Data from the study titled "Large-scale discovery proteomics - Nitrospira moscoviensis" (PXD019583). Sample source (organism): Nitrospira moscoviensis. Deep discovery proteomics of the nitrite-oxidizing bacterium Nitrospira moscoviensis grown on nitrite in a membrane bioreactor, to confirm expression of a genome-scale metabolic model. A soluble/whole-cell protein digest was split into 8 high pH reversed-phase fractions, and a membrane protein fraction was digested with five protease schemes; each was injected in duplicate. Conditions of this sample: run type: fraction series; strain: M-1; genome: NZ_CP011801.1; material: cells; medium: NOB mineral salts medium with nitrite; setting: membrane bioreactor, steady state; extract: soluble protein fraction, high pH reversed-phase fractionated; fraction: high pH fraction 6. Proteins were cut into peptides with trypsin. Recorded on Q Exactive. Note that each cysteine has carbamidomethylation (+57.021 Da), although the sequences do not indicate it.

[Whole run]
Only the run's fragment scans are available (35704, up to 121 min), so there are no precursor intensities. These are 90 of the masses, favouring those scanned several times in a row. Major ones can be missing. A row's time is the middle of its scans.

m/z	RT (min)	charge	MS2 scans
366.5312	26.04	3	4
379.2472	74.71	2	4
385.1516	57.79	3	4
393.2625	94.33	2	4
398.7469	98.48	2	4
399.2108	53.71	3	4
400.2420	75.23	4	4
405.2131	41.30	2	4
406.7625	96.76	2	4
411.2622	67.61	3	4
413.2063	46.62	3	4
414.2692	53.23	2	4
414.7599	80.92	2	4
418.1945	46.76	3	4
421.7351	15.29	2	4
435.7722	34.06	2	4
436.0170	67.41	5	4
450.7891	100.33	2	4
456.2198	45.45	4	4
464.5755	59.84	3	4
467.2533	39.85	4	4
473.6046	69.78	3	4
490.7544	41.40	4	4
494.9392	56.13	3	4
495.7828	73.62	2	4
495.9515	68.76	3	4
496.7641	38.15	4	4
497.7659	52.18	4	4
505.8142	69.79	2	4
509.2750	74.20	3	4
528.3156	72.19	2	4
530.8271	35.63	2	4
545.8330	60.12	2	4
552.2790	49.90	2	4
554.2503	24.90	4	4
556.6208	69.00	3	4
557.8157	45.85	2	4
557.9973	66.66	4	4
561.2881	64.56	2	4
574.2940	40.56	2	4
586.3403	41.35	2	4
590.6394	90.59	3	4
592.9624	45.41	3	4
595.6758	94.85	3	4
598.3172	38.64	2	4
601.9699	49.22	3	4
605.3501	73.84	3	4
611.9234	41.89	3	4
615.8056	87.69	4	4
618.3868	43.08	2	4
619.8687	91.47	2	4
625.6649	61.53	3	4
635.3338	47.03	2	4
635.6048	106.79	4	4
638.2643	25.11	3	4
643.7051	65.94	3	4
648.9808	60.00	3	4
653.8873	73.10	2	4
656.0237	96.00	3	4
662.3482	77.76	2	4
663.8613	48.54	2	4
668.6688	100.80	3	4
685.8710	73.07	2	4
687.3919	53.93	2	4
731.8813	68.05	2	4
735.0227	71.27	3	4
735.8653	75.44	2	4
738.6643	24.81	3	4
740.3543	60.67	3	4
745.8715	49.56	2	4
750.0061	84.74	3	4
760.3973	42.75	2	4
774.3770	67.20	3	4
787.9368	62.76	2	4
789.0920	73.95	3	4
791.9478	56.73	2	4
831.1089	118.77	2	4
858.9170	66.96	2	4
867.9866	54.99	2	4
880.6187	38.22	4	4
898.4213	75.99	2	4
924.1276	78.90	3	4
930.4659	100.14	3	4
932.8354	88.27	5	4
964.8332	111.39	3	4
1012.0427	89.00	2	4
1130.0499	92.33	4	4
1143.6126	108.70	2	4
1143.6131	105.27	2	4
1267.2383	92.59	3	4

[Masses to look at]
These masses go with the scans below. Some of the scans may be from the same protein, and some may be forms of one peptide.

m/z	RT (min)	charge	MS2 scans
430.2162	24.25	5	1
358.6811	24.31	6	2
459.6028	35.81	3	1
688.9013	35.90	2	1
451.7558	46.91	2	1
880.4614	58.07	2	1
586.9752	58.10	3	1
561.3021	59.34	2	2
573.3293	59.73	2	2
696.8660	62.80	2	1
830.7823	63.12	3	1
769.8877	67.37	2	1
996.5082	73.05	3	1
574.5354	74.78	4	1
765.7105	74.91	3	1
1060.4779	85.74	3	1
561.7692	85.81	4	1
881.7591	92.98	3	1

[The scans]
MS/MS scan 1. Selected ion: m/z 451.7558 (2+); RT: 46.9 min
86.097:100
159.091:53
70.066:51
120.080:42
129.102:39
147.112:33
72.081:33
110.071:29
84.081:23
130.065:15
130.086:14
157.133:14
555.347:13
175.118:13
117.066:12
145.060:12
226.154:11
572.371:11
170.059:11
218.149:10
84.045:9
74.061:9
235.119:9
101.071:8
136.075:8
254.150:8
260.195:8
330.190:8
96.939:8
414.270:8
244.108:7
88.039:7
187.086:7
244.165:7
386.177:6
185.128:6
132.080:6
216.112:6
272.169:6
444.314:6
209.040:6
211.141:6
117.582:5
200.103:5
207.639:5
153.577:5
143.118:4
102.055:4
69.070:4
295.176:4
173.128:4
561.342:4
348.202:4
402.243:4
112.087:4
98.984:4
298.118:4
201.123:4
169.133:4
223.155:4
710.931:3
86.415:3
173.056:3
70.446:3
Ranked matches:
1) SGWQAIIK [0.99]
Protein: Plastocyanin-like domain-containing protein (NITMOv2_4529, A0A0K2GIY6)
Matched peaks: [(84.045, "immonium Q-NH3"), (84.081, "immonium K-NH3"), (86.097, "immonium L/I"), (101.071, "immonium Q"), (117.066, "a_2"), (129.102, "y_1-H2O"), (130.086, "y_1-NH3"), (145.060, "b_2"), (147.112, "y_1"), (159.091, "immonium W"), (260.195, "y_2"), (386.177, "int WQA"), (444.314, "y_4"), (555.347, "y_5-NH3"), (572.371, "y_5")]

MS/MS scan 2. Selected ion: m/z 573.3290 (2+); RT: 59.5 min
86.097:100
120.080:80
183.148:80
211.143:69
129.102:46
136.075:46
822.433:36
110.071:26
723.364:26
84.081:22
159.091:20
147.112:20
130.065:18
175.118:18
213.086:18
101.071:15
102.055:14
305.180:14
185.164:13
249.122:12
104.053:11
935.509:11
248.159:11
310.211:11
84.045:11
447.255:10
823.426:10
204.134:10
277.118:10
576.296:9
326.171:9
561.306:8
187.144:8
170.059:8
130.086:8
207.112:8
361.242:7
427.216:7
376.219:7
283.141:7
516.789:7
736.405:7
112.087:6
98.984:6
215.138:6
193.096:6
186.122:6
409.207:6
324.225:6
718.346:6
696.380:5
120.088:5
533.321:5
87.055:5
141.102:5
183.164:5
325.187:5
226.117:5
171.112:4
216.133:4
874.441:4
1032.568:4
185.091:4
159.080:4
Ranked matches:
1) LPIVFEAATGK [0.99]
Protein: Plastocyanin-like domain-containing protein (NITMOv2_4529, A0A0K2GIY6)
Matched peaks: [(84.045, "immonium E-H2O"), (84.081, "immonium K-NH3"), (86.097, "immonium L/I"), (102.055, "immonium E"), (120.080, "immonium F"), (129.102, "y_1-H2O"), (130.086, "y_1-NH3"), (147.112, "y_1"), (183.148, "a_2"), (186.122, "y_2-H2O"), (204.134, "y_2"), (211.143, "b_2"), (249.122, "int FE-CO"), (277.118, "int FE"), (305.180, "y_3"), (310.211, "int PIV"), (324.225, "b_3"), (376.219, "y_4"), (447.255, "y_5"), (516.789, "y_10++"), (576.296, "y_6"), (723.364, "y_7"), (822.433, "y_8"), (935.509, "y_9"), (1032.568, "y_10")]

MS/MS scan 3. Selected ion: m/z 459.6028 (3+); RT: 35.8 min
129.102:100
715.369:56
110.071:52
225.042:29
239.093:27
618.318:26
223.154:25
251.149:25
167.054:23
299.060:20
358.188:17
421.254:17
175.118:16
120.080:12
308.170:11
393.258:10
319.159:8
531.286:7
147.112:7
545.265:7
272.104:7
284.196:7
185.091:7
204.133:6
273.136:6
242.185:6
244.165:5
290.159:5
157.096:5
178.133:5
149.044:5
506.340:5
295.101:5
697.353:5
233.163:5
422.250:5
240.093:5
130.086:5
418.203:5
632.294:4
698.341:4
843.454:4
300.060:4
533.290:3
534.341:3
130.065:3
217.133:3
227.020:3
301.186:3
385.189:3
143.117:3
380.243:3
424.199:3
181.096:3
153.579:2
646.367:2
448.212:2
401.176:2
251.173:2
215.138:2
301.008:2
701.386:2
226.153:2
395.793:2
Ranked matches:
1) HLGLLKPSLNER [0.99]
Protein: Rieske domain-containing protein (NITMOv2_1647, A0A088N9K0)
Matched peaks: [(110.071, "immonium H"), (157.096, "int PS-CO"), (175.118, "y_1"), (185.091, "int PS"), (223.154, "a_2"), (226.153, "int KP"), (242.185, "int LK"), (251.149, "b_2"), (284.196, "int LGL"), (290.159, "b_3-H2O"), (308.170, "b_3"), (358.188, "y_6++"), (380.243, "b_7++"), (393.258, "a_4"), (401.176, "y_3-NH3"), (418.203, "y_3"), (421.254, "b_4"), (506.340, "a_5"), (531.286, "y_4"), (534.341, "b_5"), (618.318, "y_5"), (697.353, "y_6-H2O"), (698.341, "y_6-NH3"), (715.369, "y_6")]

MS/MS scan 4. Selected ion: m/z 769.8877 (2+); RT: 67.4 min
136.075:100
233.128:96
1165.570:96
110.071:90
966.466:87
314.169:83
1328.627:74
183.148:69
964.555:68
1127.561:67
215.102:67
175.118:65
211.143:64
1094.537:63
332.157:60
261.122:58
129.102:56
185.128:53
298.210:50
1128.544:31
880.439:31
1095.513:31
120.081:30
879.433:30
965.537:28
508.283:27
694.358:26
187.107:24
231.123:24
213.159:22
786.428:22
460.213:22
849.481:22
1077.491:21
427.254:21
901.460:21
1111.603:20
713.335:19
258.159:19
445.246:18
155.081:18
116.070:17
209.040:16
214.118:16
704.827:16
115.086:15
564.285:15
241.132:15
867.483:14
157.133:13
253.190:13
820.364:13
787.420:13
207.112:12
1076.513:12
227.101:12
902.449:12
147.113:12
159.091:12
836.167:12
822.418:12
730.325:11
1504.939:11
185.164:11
Ranked matches:
1) LPYAQSGQWGYLR [0.99]
Protein: Plastocyanin-like domain-containing protein (NITMOv2_4529, A0A0K2GIY6)
Matched peaks: [(136.075, "immonium Y"), (159.091, "immonium W"), (175.118, "y_1"), (183.148, "a_2"), (211.143, "b_2"), (332.157, "int PYA"), (445.246, "b_4"), (460.213, "int PYAQ"), (508.283, "y_4"), (694.358, "y_5"), (704.827, "y_12-NH3++"), (713.335, "y_12++"), (822.418, "y_6"), (879.433, "y_7"), (880.439, "y_7 isotope"), (966.466, "y_8"), (1076.513, "y_9-H2O"), (1077.491, "y_9-NH3"), (1094.537, "y_9"), (1165.570, "y_10"), (1328.627, "y_11")]

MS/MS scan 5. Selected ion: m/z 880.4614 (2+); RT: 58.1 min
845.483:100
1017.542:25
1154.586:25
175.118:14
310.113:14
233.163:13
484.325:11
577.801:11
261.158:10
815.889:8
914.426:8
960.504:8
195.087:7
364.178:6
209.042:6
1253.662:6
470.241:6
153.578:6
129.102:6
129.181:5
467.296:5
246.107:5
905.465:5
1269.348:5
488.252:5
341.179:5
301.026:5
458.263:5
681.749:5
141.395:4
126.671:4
Ranked matches:
1) LFSSAVHGDPYTPLVR picked at isotope +1 [0.99]
Protein: Plastocyanin-like domain-containing protein (NITMOv2_4529, A0A0K2GIY6)
Matched peaks: [(175.118, "y_1"), (195.087, "int HG"), (233.163, "a_2"), (246.107, "int SSA"), (261.158, "b_2"), (310.113, "int HGD"), (467.296, "y_4-NH3"), (484.325, "y_4"), (488.252, "b_5-H2O"), (577.801, "y_10++"), (845.483, "y_7"), (914.426, "b_9"), (960.504, "y_8"), (1017.542, "y_9"), (1154.586, "y_10"), (1253.662, "y_11")]

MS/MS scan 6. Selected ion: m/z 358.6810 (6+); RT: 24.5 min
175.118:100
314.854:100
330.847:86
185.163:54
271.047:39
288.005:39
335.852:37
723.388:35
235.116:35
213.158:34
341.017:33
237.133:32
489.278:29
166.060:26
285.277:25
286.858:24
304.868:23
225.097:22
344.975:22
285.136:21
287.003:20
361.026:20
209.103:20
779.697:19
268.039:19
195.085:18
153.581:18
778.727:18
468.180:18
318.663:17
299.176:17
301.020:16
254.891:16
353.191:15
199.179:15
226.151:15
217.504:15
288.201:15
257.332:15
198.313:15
Ranked matches:
1) LVHGGSEVFHSHHPHGGSIR [0.55]
2) IVHGGSEVFHSHHPHGGSIR [0.35]
Mass alone cannot separate the I and L versions.
Protein: Plastocyanin-like domain-containing protein (NITMOv2_4529, A0A0K2GIY6)
Matched peaks under the best match: [(175.118, "y_1"), (185.163, "a_2"), (213.158, "b_2"), (288.201, "y_2"), (353.191, "y_7-H2O++"), (489.278, "y_5"), (723.388, "y_7")]

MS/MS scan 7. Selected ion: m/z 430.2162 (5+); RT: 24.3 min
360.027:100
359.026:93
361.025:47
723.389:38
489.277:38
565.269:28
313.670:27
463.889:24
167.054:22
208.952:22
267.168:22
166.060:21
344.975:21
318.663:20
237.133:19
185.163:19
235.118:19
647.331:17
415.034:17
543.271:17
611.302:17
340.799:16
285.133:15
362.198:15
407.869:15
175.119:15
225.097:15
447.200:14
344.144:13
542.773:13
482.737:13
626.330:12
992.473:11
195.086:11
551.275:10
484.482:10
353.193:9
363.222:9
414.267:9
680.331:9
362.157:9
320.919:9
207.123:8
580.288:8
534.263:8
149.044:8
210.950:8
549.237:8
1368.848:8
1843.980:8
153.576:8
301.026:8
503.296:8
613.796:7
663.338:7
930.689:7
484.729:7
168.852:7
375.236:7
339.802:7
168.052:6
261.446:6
Ranked matches:
1) LVHGGSEVFHSHHPHGGSIR [0.55]
2) IVHGGSEVFHSHHPHGGSIR [0.35]
Mass alone cannot separate the I and L versions.
Protein: Plastocyanin-like domain-containing protein (NITMOv2_4529, A0A0K2GIY6)
Matched peaks under the best match: [(175.119, "y_1"), (185.163, "a_2"), (313.670, "y_6++"), (344.144, "int HSH-H2O"), (353.193, "y_7-H2O++"), (362.157, "int HSH"), (362.198, "y_7++"), (375.236, "y_3"), (407.869, "y_11+++"), (489.277, "y_5"), (534.263, "y_10-NH3++"), (542.773, "y_10++"), (543.271, "y_10++ isotope"), (611.302, "y_11++"), (626.330, "y_6"), (680.331, "b_7"), (723.389, "y_7")]

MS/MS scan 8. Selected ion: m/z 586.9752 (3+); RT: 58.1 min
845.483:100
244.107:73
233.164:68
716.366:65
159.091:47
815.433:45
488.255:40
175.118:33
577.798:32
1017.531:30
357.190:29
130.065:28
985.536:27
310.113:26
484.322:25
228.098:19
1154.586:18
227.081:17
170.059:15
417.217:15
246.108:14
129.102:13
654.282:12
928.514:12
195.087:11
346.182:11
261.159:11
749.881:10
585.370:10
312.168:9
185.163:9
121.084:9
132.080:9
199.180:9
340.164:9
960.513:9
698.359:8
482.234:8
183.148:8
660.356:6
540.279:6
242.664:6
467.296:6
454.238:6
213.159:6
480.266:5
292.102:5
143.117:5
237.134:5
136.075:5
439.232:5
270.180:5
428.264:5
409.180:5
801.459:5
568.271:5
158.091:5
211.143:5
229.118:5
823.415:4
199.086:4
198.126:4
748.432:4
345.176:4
Ranked matches:
1) LFSSAVHGDPYTPLVR [0.99]
Protein: Plastocyanin-like domain-containing protein (NITMOv2_4529, A0A0K2GIY6)
Matched peaks: [(136.075, "immonium Y"), (158.091, "y_1-NH3"), (175.118, "y_1"), (183.148, "int PL-CO"), (185.163, "int LV-CO"), (195.087, "int HG"), (211.143, "int PL"), (213.159, "int LV"), (228.098, "int SSA-H2O"), (233.164, "a_2"), (237.134, "int VH"), (242.664, "y_4++"), (246.108, "int SSA"), (261.159, "b_2"), (310.113, "int HGD"), (345.176, "int SSAV"), (409.180, "int VHGD"), (467.296, "y_4-NH3"), (484.322, "y_4"), (577.798, "y_10++"), (585.370, "y_5"), (748.432, "y_6"), (749.881, "y_14++"), (823.415, "y_15++"), (845.483, "y_7"), (960.513, "y_8"), (1017.531, "y_9"), (1154.586, "y_10")]
Probably co-isolated: WGLVEVAAGNR, charge 2, m/z 586.31; its peaks: b_2 244.107, y_3 346.182, b_3 357.190, y_4 417.217, y_5 488.255, y_7 716.366, y_8 815.433, y_9 928.514, y_10 985.536

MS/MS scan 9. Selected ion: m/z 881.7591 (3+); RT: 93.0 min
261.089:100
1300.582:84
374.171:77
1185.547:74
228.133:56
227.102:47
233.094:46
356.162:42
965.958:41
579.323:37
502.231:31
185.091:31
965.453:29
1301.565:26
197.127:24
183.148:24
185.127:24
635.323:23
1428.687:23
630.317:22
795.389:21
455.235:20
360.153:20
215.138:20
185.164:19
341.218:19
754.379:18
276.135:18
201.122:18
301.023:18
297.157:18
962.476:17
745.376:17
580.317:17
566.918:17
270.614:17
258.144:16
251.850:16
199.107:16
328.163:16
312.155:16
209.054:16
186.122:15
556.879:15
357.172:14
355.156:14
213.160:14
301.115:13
Ranked matches:
1) EMIVQIPEFQKN(+0.98)GAFDTDLYQR [0.90]
Protein: Putative Peptidyl-prolyl cis-trans isomerase D (NITMOv2_0866, A0A0K2G8J9)
Matched peaks: [(185.164, "int IV-CO"), (199.107, "int PE-CO"), (213.160, "int IV"), (227.102, "int PE"), (228.133, "int VQ"), (233.094, "a_2"), (261.089, "b_2"), (276.135, "int FQ"), (341.218, "int IVQ"), (356.162, "b_3-H2O"), (374.171, "b_3"), (455.235, "b_4-H2O"), (502.231, "int PEFQ"), (579.323, "y_4"), (795.389, "y_6"), (965.453, "y_16++"), (965.958, "y_16++ isotope"), (1185.547, "y_10"), (1300.582, "y_11"), (1428.687, "y_12")]

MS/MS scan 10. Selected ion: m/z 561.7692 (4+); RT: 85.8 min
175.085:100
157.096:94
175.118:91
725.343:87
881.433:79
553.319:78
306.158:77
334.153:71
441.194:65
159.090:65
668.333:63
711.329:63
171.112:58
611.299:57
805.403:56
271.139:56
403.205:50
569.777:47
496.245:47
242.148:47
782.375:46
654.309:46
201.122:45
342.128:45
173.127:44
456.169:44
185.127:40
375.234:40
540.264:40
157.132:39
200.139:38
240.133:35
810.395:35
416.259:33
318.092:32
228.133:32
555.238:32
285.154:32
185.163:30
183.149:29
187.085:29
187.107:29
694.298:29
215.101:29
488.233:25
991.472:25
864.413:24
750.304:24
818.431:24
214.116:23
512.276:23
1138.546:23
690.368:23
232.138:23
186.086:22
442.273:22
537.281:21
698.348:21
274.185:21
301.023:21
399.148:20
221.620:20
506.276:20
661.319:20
Ranked matches:
1) FWVDSDVGTVFWHDHALGR [0.99]
Protein: Plastocyanin-like domain-containing protein (NITMOv2_4529, A0A0K2GIY6)
Matched peaks: [(159.090, "immonium W"), (175.118, "y_1"), (232.138, "y_2"), (242.148, "int ALG"), (306.158, "a_2"), (318.092, "int DSD"), (334.153, "b_2"), (403.205, "y_7++"), (416.259, "y_4"), (496.245, "y_8++"), (553.319, "y_5"), (569.777, "y_9++"), (661.319, "y_11-NH3++"), (698.348, "y_12++"), (750.304, "b_6"), (805.403, "y_7"), (991.472, "y_8"), (1138.546, "y_9")]

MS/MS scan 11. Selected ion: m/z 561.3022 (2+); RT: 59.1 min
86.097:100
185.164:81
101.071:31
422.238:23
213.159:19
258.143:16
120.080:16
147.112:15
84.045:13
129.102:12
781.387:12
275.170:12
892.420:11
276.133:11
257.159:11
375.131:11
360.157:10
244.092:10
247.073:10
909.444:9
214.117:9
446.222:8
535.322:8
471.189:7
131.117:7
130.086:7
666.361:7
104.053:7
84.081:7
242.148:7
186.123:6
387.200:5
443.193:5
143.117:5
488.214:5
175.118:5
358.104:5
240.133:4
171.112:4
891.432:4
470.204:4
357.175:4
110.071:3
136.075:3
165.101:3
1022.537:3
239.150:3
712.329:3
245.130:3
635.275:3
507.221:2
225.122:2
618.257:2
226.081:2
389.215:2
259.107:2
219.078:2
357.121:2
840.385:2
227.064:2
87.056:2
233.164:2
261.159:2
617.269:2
Ranked matches:
1) VLQDMLFQK [0.99]
Protein: Putative Peptidyl-prolyl cis-trans isomerase D (NITMOv2_0866, A0A0K2G8J9)
Matched peaks: [(84.045, "immonium Q-NH3"), (84.081, "immonium K-NH3"), (86.097, "immonium L/I"), (101.071, "immonium Q"), (104.053, "immonium M"), (120.080, "immonium F"), (129.102, "y_1-H2O"), (130.086, "y_1-NH3"), (147.112, "y_1"), (185.164, "a_2"), (213.159, "b_2"), (219.078, "int DM-CO"), (233.164, "int LF-CO"), (242.148, "int LQ"), (244.092, "int QD"), (245.130, "int ML"), (247.073, "int DM"), (257.159, "y_2-H2O"), (258.143, "y_2-NH3"), (261.159, "int LF"), (275.170, "y_2"), (276.133, "int FQ"), (357.175, "int LQD"), (360.157, "int DML"), (375.131, "int QDM"), (389.215, "int LFQ"), (422.238, "y_3"), (446.222, "y_7-H2O++"), (488.214, "int LQDM"), (507.221, "int DMLF"), (535.322, "y_4"), (666.361, "y_5"), (781.387, "y_6"), (891.432, "y_7-H2O"), (892.420, "y_7-NH3"), (909.444, "y_7"), (1022.537, "y_8")]

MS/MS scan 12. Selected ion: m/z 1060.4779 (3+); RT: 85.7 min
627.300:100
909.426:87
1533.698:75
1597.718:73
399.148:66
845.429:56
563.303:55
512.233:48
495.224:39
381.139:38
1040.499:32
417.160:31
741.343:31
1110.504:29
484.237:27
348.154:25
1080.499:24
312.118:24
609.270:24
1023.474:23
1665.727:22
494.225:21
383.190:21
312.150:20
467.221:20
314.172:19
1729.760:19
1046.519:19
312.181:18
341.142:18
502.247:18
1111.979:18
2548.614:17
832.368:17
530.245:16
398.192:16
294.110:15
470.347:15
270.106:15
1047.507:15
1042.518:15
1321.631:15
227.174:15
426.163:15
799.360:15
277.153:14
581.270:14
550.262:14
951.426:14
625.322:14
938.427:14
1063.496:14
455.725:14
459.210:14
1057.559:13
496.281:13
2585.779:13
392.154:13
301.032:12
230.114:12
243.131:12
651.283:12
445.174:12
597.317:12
Ranked matches: unidentified

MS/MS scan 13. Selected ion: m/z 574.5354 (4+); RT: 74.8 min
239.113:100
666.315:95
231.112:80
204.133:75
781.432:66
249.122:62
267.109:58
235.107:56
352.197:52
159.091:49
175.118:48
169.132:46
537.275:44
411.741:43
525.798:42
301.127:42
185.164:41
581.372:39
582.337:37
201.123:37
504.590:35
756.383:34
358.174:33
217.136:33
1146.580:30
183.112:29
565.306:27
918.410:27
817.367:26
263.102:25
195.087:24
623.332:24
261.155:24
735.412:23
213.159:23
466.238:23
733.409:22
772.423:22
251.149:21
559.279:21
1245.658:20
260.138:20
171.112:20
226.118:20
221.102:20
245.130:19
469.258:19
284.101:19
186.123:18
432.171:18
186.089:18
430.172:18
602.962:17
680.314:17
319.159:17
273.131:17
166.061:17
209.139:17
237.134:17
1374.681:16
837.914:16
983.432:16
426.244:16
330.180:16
Ranked matches:
1) EFVLMYHEVGDEAFRPLNK picked at isotope +1 [0.80]
Protein: Plastocyanin-like domain-containing protein (NITMOv2_4529, A0A0K2GIY6), if the peptide is right
Matched peaks: [(249.122, "a_2"), (261.155, "y_2"), (358.174, "b_3-H2O"), (504.590, "y_13+++"), (623.332, "y_11++"), (756.383, "y_13++"), (837.914, "y_14++"), (1146.580, "y_10"), (1245.658, "y_11")]

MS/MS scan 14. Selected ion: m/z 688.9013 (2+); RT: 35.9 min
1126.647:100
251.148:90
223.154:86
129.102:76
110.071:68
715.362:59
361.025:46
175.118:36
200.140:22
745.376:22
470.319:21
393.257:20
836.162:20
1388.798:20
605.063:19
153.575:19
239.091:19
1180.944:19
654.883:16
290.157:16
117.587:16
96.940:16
The same neutral mass as scan 3, in a different charge state and at about the same time. The peaks in common include that scan's b_2, y_1 and y_6.
Ranked matches:
1) HLGLLKPSLNER [0.90]
Protein: Rieske domain-containing protein (NITMOv2_1647, A0A088N9K0)
Matched peaks: [(110.071, "immonium H"), (175.118, "y_1"), (223.154, "a_2"), (251.148, "b_2"), (290.157, "b_3-H2O"), (715.362, "y_6"), (1126.647, "y_10")]

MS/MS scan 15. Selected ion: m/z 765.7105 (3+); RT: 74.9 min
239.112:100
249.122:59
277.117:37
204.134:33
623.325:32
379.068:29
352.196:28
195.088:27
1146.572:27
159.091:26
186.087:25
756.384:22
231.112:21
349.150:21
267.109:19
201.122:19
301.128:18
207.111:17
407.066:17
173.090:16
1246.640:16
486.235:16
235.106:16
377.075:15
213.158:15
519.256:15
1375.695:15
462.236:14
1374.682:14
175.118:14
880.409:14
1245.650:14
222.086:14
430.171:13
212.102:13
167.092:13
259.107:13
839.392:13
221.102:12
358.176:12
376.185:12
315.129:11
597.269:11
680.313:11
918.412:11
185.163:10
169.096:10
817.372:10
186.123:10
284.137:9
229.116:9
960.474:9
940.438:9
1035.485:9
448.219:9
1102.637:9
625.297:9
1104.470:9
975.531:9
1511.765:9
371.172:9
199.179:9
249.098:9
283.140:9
Ranked matches:
1) EFVLMYHEVGDEAFRPLNK picked at isotope +1 [0.85]
Protein: Plastocyanin-like domain-containing protein (NITMOv2_4529, A0A0K2GIY6)
Matched peaks: [(249.122, "a_2"), (259.107, "b_2-H2O"), (277.117, "b_2"), (358.176, "b_3-H2O"), (376.185, "b_3"), (430.171, "int YHE"), (623.325, "y_11++"), (756.384, "y_13++"), (1146.572, "y_10"), (1245.650, "y_11"), (1374.682, "y_12"), (1375.695, "y_12 isotope"), (1511.765, "y_13")]

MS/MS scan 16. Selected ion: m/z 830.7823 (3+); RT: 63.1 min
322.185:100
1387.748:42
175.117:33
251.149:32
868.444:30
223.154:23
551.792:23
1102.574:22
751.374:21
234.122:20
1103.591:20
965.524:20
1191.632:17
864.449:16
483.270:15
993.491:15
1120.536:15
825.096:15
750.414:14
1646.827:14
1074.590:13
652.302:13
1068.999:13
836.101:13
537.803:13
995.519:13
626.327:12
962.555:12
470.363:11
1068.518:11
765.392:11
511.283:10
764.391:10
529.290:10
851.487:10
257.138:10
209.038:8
Ranked matches:
1) LYRPLAHNHPVNDIVTVEFVR picked at isotope +1 [0.90]
Protein: Plastocyanin-like domain-containing protein (NITMOv2_4529, A0A0K2GIY6)
Matched peaks: [(175.117, "y_1"), (257.138, "b_4-NH3++"), (322.185, "int LAH"), (483.270, "b_8++"), (551.792, "b_9++"), (750.414, "y_6"), (764.391, "b_13++"), (851.487, "b_7"), (962.555, "y_8"), (965.524, "b_8"), (1074.590, "a_9"), (1102.574, "b_9"), (1191.632, "y_10"), (1387.748, "y_12")]

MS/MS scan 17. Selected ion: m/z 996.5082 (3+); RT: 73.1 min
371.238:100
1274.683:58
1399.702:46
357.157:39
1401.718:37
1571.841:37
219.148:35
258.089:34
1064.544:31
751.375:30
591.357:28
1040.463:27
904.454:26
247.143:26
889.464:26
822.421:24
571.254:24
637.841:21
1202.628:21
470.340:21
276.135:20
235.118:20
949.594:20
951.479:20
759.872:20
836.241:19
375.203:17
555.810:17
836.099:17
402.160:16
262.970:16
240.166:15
Ranked matches:
1) VFQPCVVDKPEDPVTPIIEAHAGDPVR picked at isotope +2 [0.90]
Protein: Plastocyanin-like domain-containing protein (NITMOv2_4529, A0A0K2GIY6)
Matched peaks: [(219.148, "a_2"), (247.143, "b_2"), (258.089, "int PC"), (276.135, "int FQ"), (357.157, "int PCV"), (371.238, "y_3"), (375.203, "b_3"), (571.254, "int PCVVD"), (637.841, "y_12++"), (751.375, "y_7"), (822.421, "y_8"), (951.479, "y_9"), (1064.544, "y_10"), (1274.683, "y_12"), (1571.841, "y_15")]

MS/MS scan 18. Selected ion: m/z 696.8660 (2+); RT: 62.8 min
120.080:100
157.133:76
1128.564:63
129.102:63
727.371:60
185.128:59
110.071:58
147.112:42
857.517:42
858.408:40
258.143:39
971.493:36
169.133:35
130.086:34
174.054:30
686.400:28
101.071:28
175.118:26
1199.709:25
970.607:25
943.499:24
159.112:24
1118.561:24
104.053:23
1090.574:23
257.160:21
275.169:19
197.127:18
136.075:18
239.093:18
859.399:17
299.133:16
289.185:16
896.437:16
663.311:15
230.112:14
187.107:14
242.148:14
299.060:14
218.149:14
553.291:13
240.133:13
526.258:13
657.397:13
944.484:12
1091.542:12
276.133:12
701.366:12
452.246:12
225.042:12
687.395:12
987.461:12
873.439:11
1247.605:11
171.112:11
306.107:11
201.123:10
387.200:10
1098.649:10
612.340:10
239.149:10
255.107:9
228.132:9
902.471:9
Ranked matches:
1) DRVLQDMLFQK [0.99]
Protein: Putative Peptidyl-prolyl cis-trans isomerase D (NITMOv2_0866, A0A0K2G8J9)
Matched peaks: [(101.071, "immonium Q"), (104.053, "immonium M"), (120.080, "immonium F"), (129.102, "y_1-H2O"), (130.086, "y_1-NH3"), (147.112, "y_1"), (255.107, "b_2-NH3"), (257.160, "y_2-H2O"), (258.143, "y_2-NH3"), (275.169, "y_2"), (612.340, "b_5"), (727.371, "b_6"), (858.408, "b_7"), (943.499, "a_8"), (971.493, "b_8"), (1118.561, "b_9")]

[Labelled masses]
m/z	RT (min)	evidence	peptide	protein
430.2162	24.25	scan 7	LVHGGSEVFHSHHPHGGSIR (I or L uncertain)	Plastocyanin-like domain-containing protein (A0A0K2GIY6)
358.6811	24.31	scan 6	LVHGGSEVFHSHHPHGGSIR (I or L uncertain)	Plastocyanin-like domain-containing protein (A0A0K2GIY6)
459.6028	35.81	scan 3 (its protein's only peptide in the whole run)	HLGLLKPSLNER	Rieske domain-containing protein (A0A088N9K0) (rests on one peptide)
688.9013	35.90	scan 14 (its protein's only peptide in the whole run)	HLGLLKPSLNER	Rieske domain-containing protein (A0A088N9K0) (rests on one peptide)
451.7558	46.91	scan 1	SGWQAIIK	Plastocyanin-like domain-containing protein (A0A0K2GIY6)
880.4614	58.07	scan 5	LFSSAVHGDPYTPLVR picked at isotope +1	Plastocyanin-like domain-containing protein (A0A0K2GIY6)
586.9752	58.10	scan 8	LFSSAVHGDPYTPLVR	Plastocyanin-like domain-containing protein (A0A0K2GIY6)
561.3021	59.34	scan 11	VLQDMLFQK	Putative Peptidyl-prolyl cis-trans isomerase D (A0A0K2G8J9)
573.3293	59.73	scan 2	LPIVFEAATGK	Plastocyanin-like domain-containing protein (A0A0K2GIY6)
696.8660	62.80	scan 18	DRVLQDMLFQK	Putative Peptidyl-prolyl cis-trans isomerase D (A0A0K2G8J9)
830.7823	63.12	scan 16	LYRPLAHNHPVNDIVTVEFVR picked at isotope +1	Plastocyanin-like domain-containing protein (A0A0K2GIY6)
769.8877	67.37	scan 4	LPYAQSGQWGYLR	Plastocyanin-like domain-containing protein (A0A0K2GIY6)
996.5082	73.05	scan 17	VFQPCVVDKPEDPVTPIIEAHAGDPVR picked at isotope +2	Plastocyanin-like domain-containing protein (A0A0K2GIY6)
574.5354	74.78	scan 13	EFVLMYHEVGDEAFRPLNK picked at isotope +1 (uncertain)	Plastocyanin-like domain-containing protein (A0A0K2GIY6), if the peptide is right
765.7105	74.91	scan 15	EFVLMYHEVGDEAFRPLNK picked at isotope +1	Plastocyanin-like domain-containing protein (A0A0K2GIY6)
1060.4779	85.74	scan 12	unknown	-
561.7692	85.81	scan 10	FWVDSDVGTVFWHDHALGR	Plastocyanin-like domain-containing protein (A0A0K2GIY6)
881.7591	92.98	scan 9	EMIVQIPEFQKN(+0.98)GAFDTDLYQR	Putative Peptidyl-prolyl cis-trans isomerase D (A0A0K2G8J9)

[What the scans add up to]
- Scans 1, 2, 4, 5, 6, 7, 8, 10, 15, 16 and 17: 9 peptides of Plastocyanin-like domain-containing protein (NITMOv2_4529, A0A0K2GIY6). These scans cover residues 316-323, 332-350, 425-444, 657-667, 906-926, 929-947, 1083-1098, 1466-1492 and 1560-1572 of its 1610 residues. Scan 13 may belong here too.
- Scans 9, 11 and 18: 3 peptides of Putative Peptidyl-prolyl cis-trans isomerase D (NITMOv2_0866, A0A0K2G8J9). These scans cover residues 113-134 and 197-207 of its 232 residues.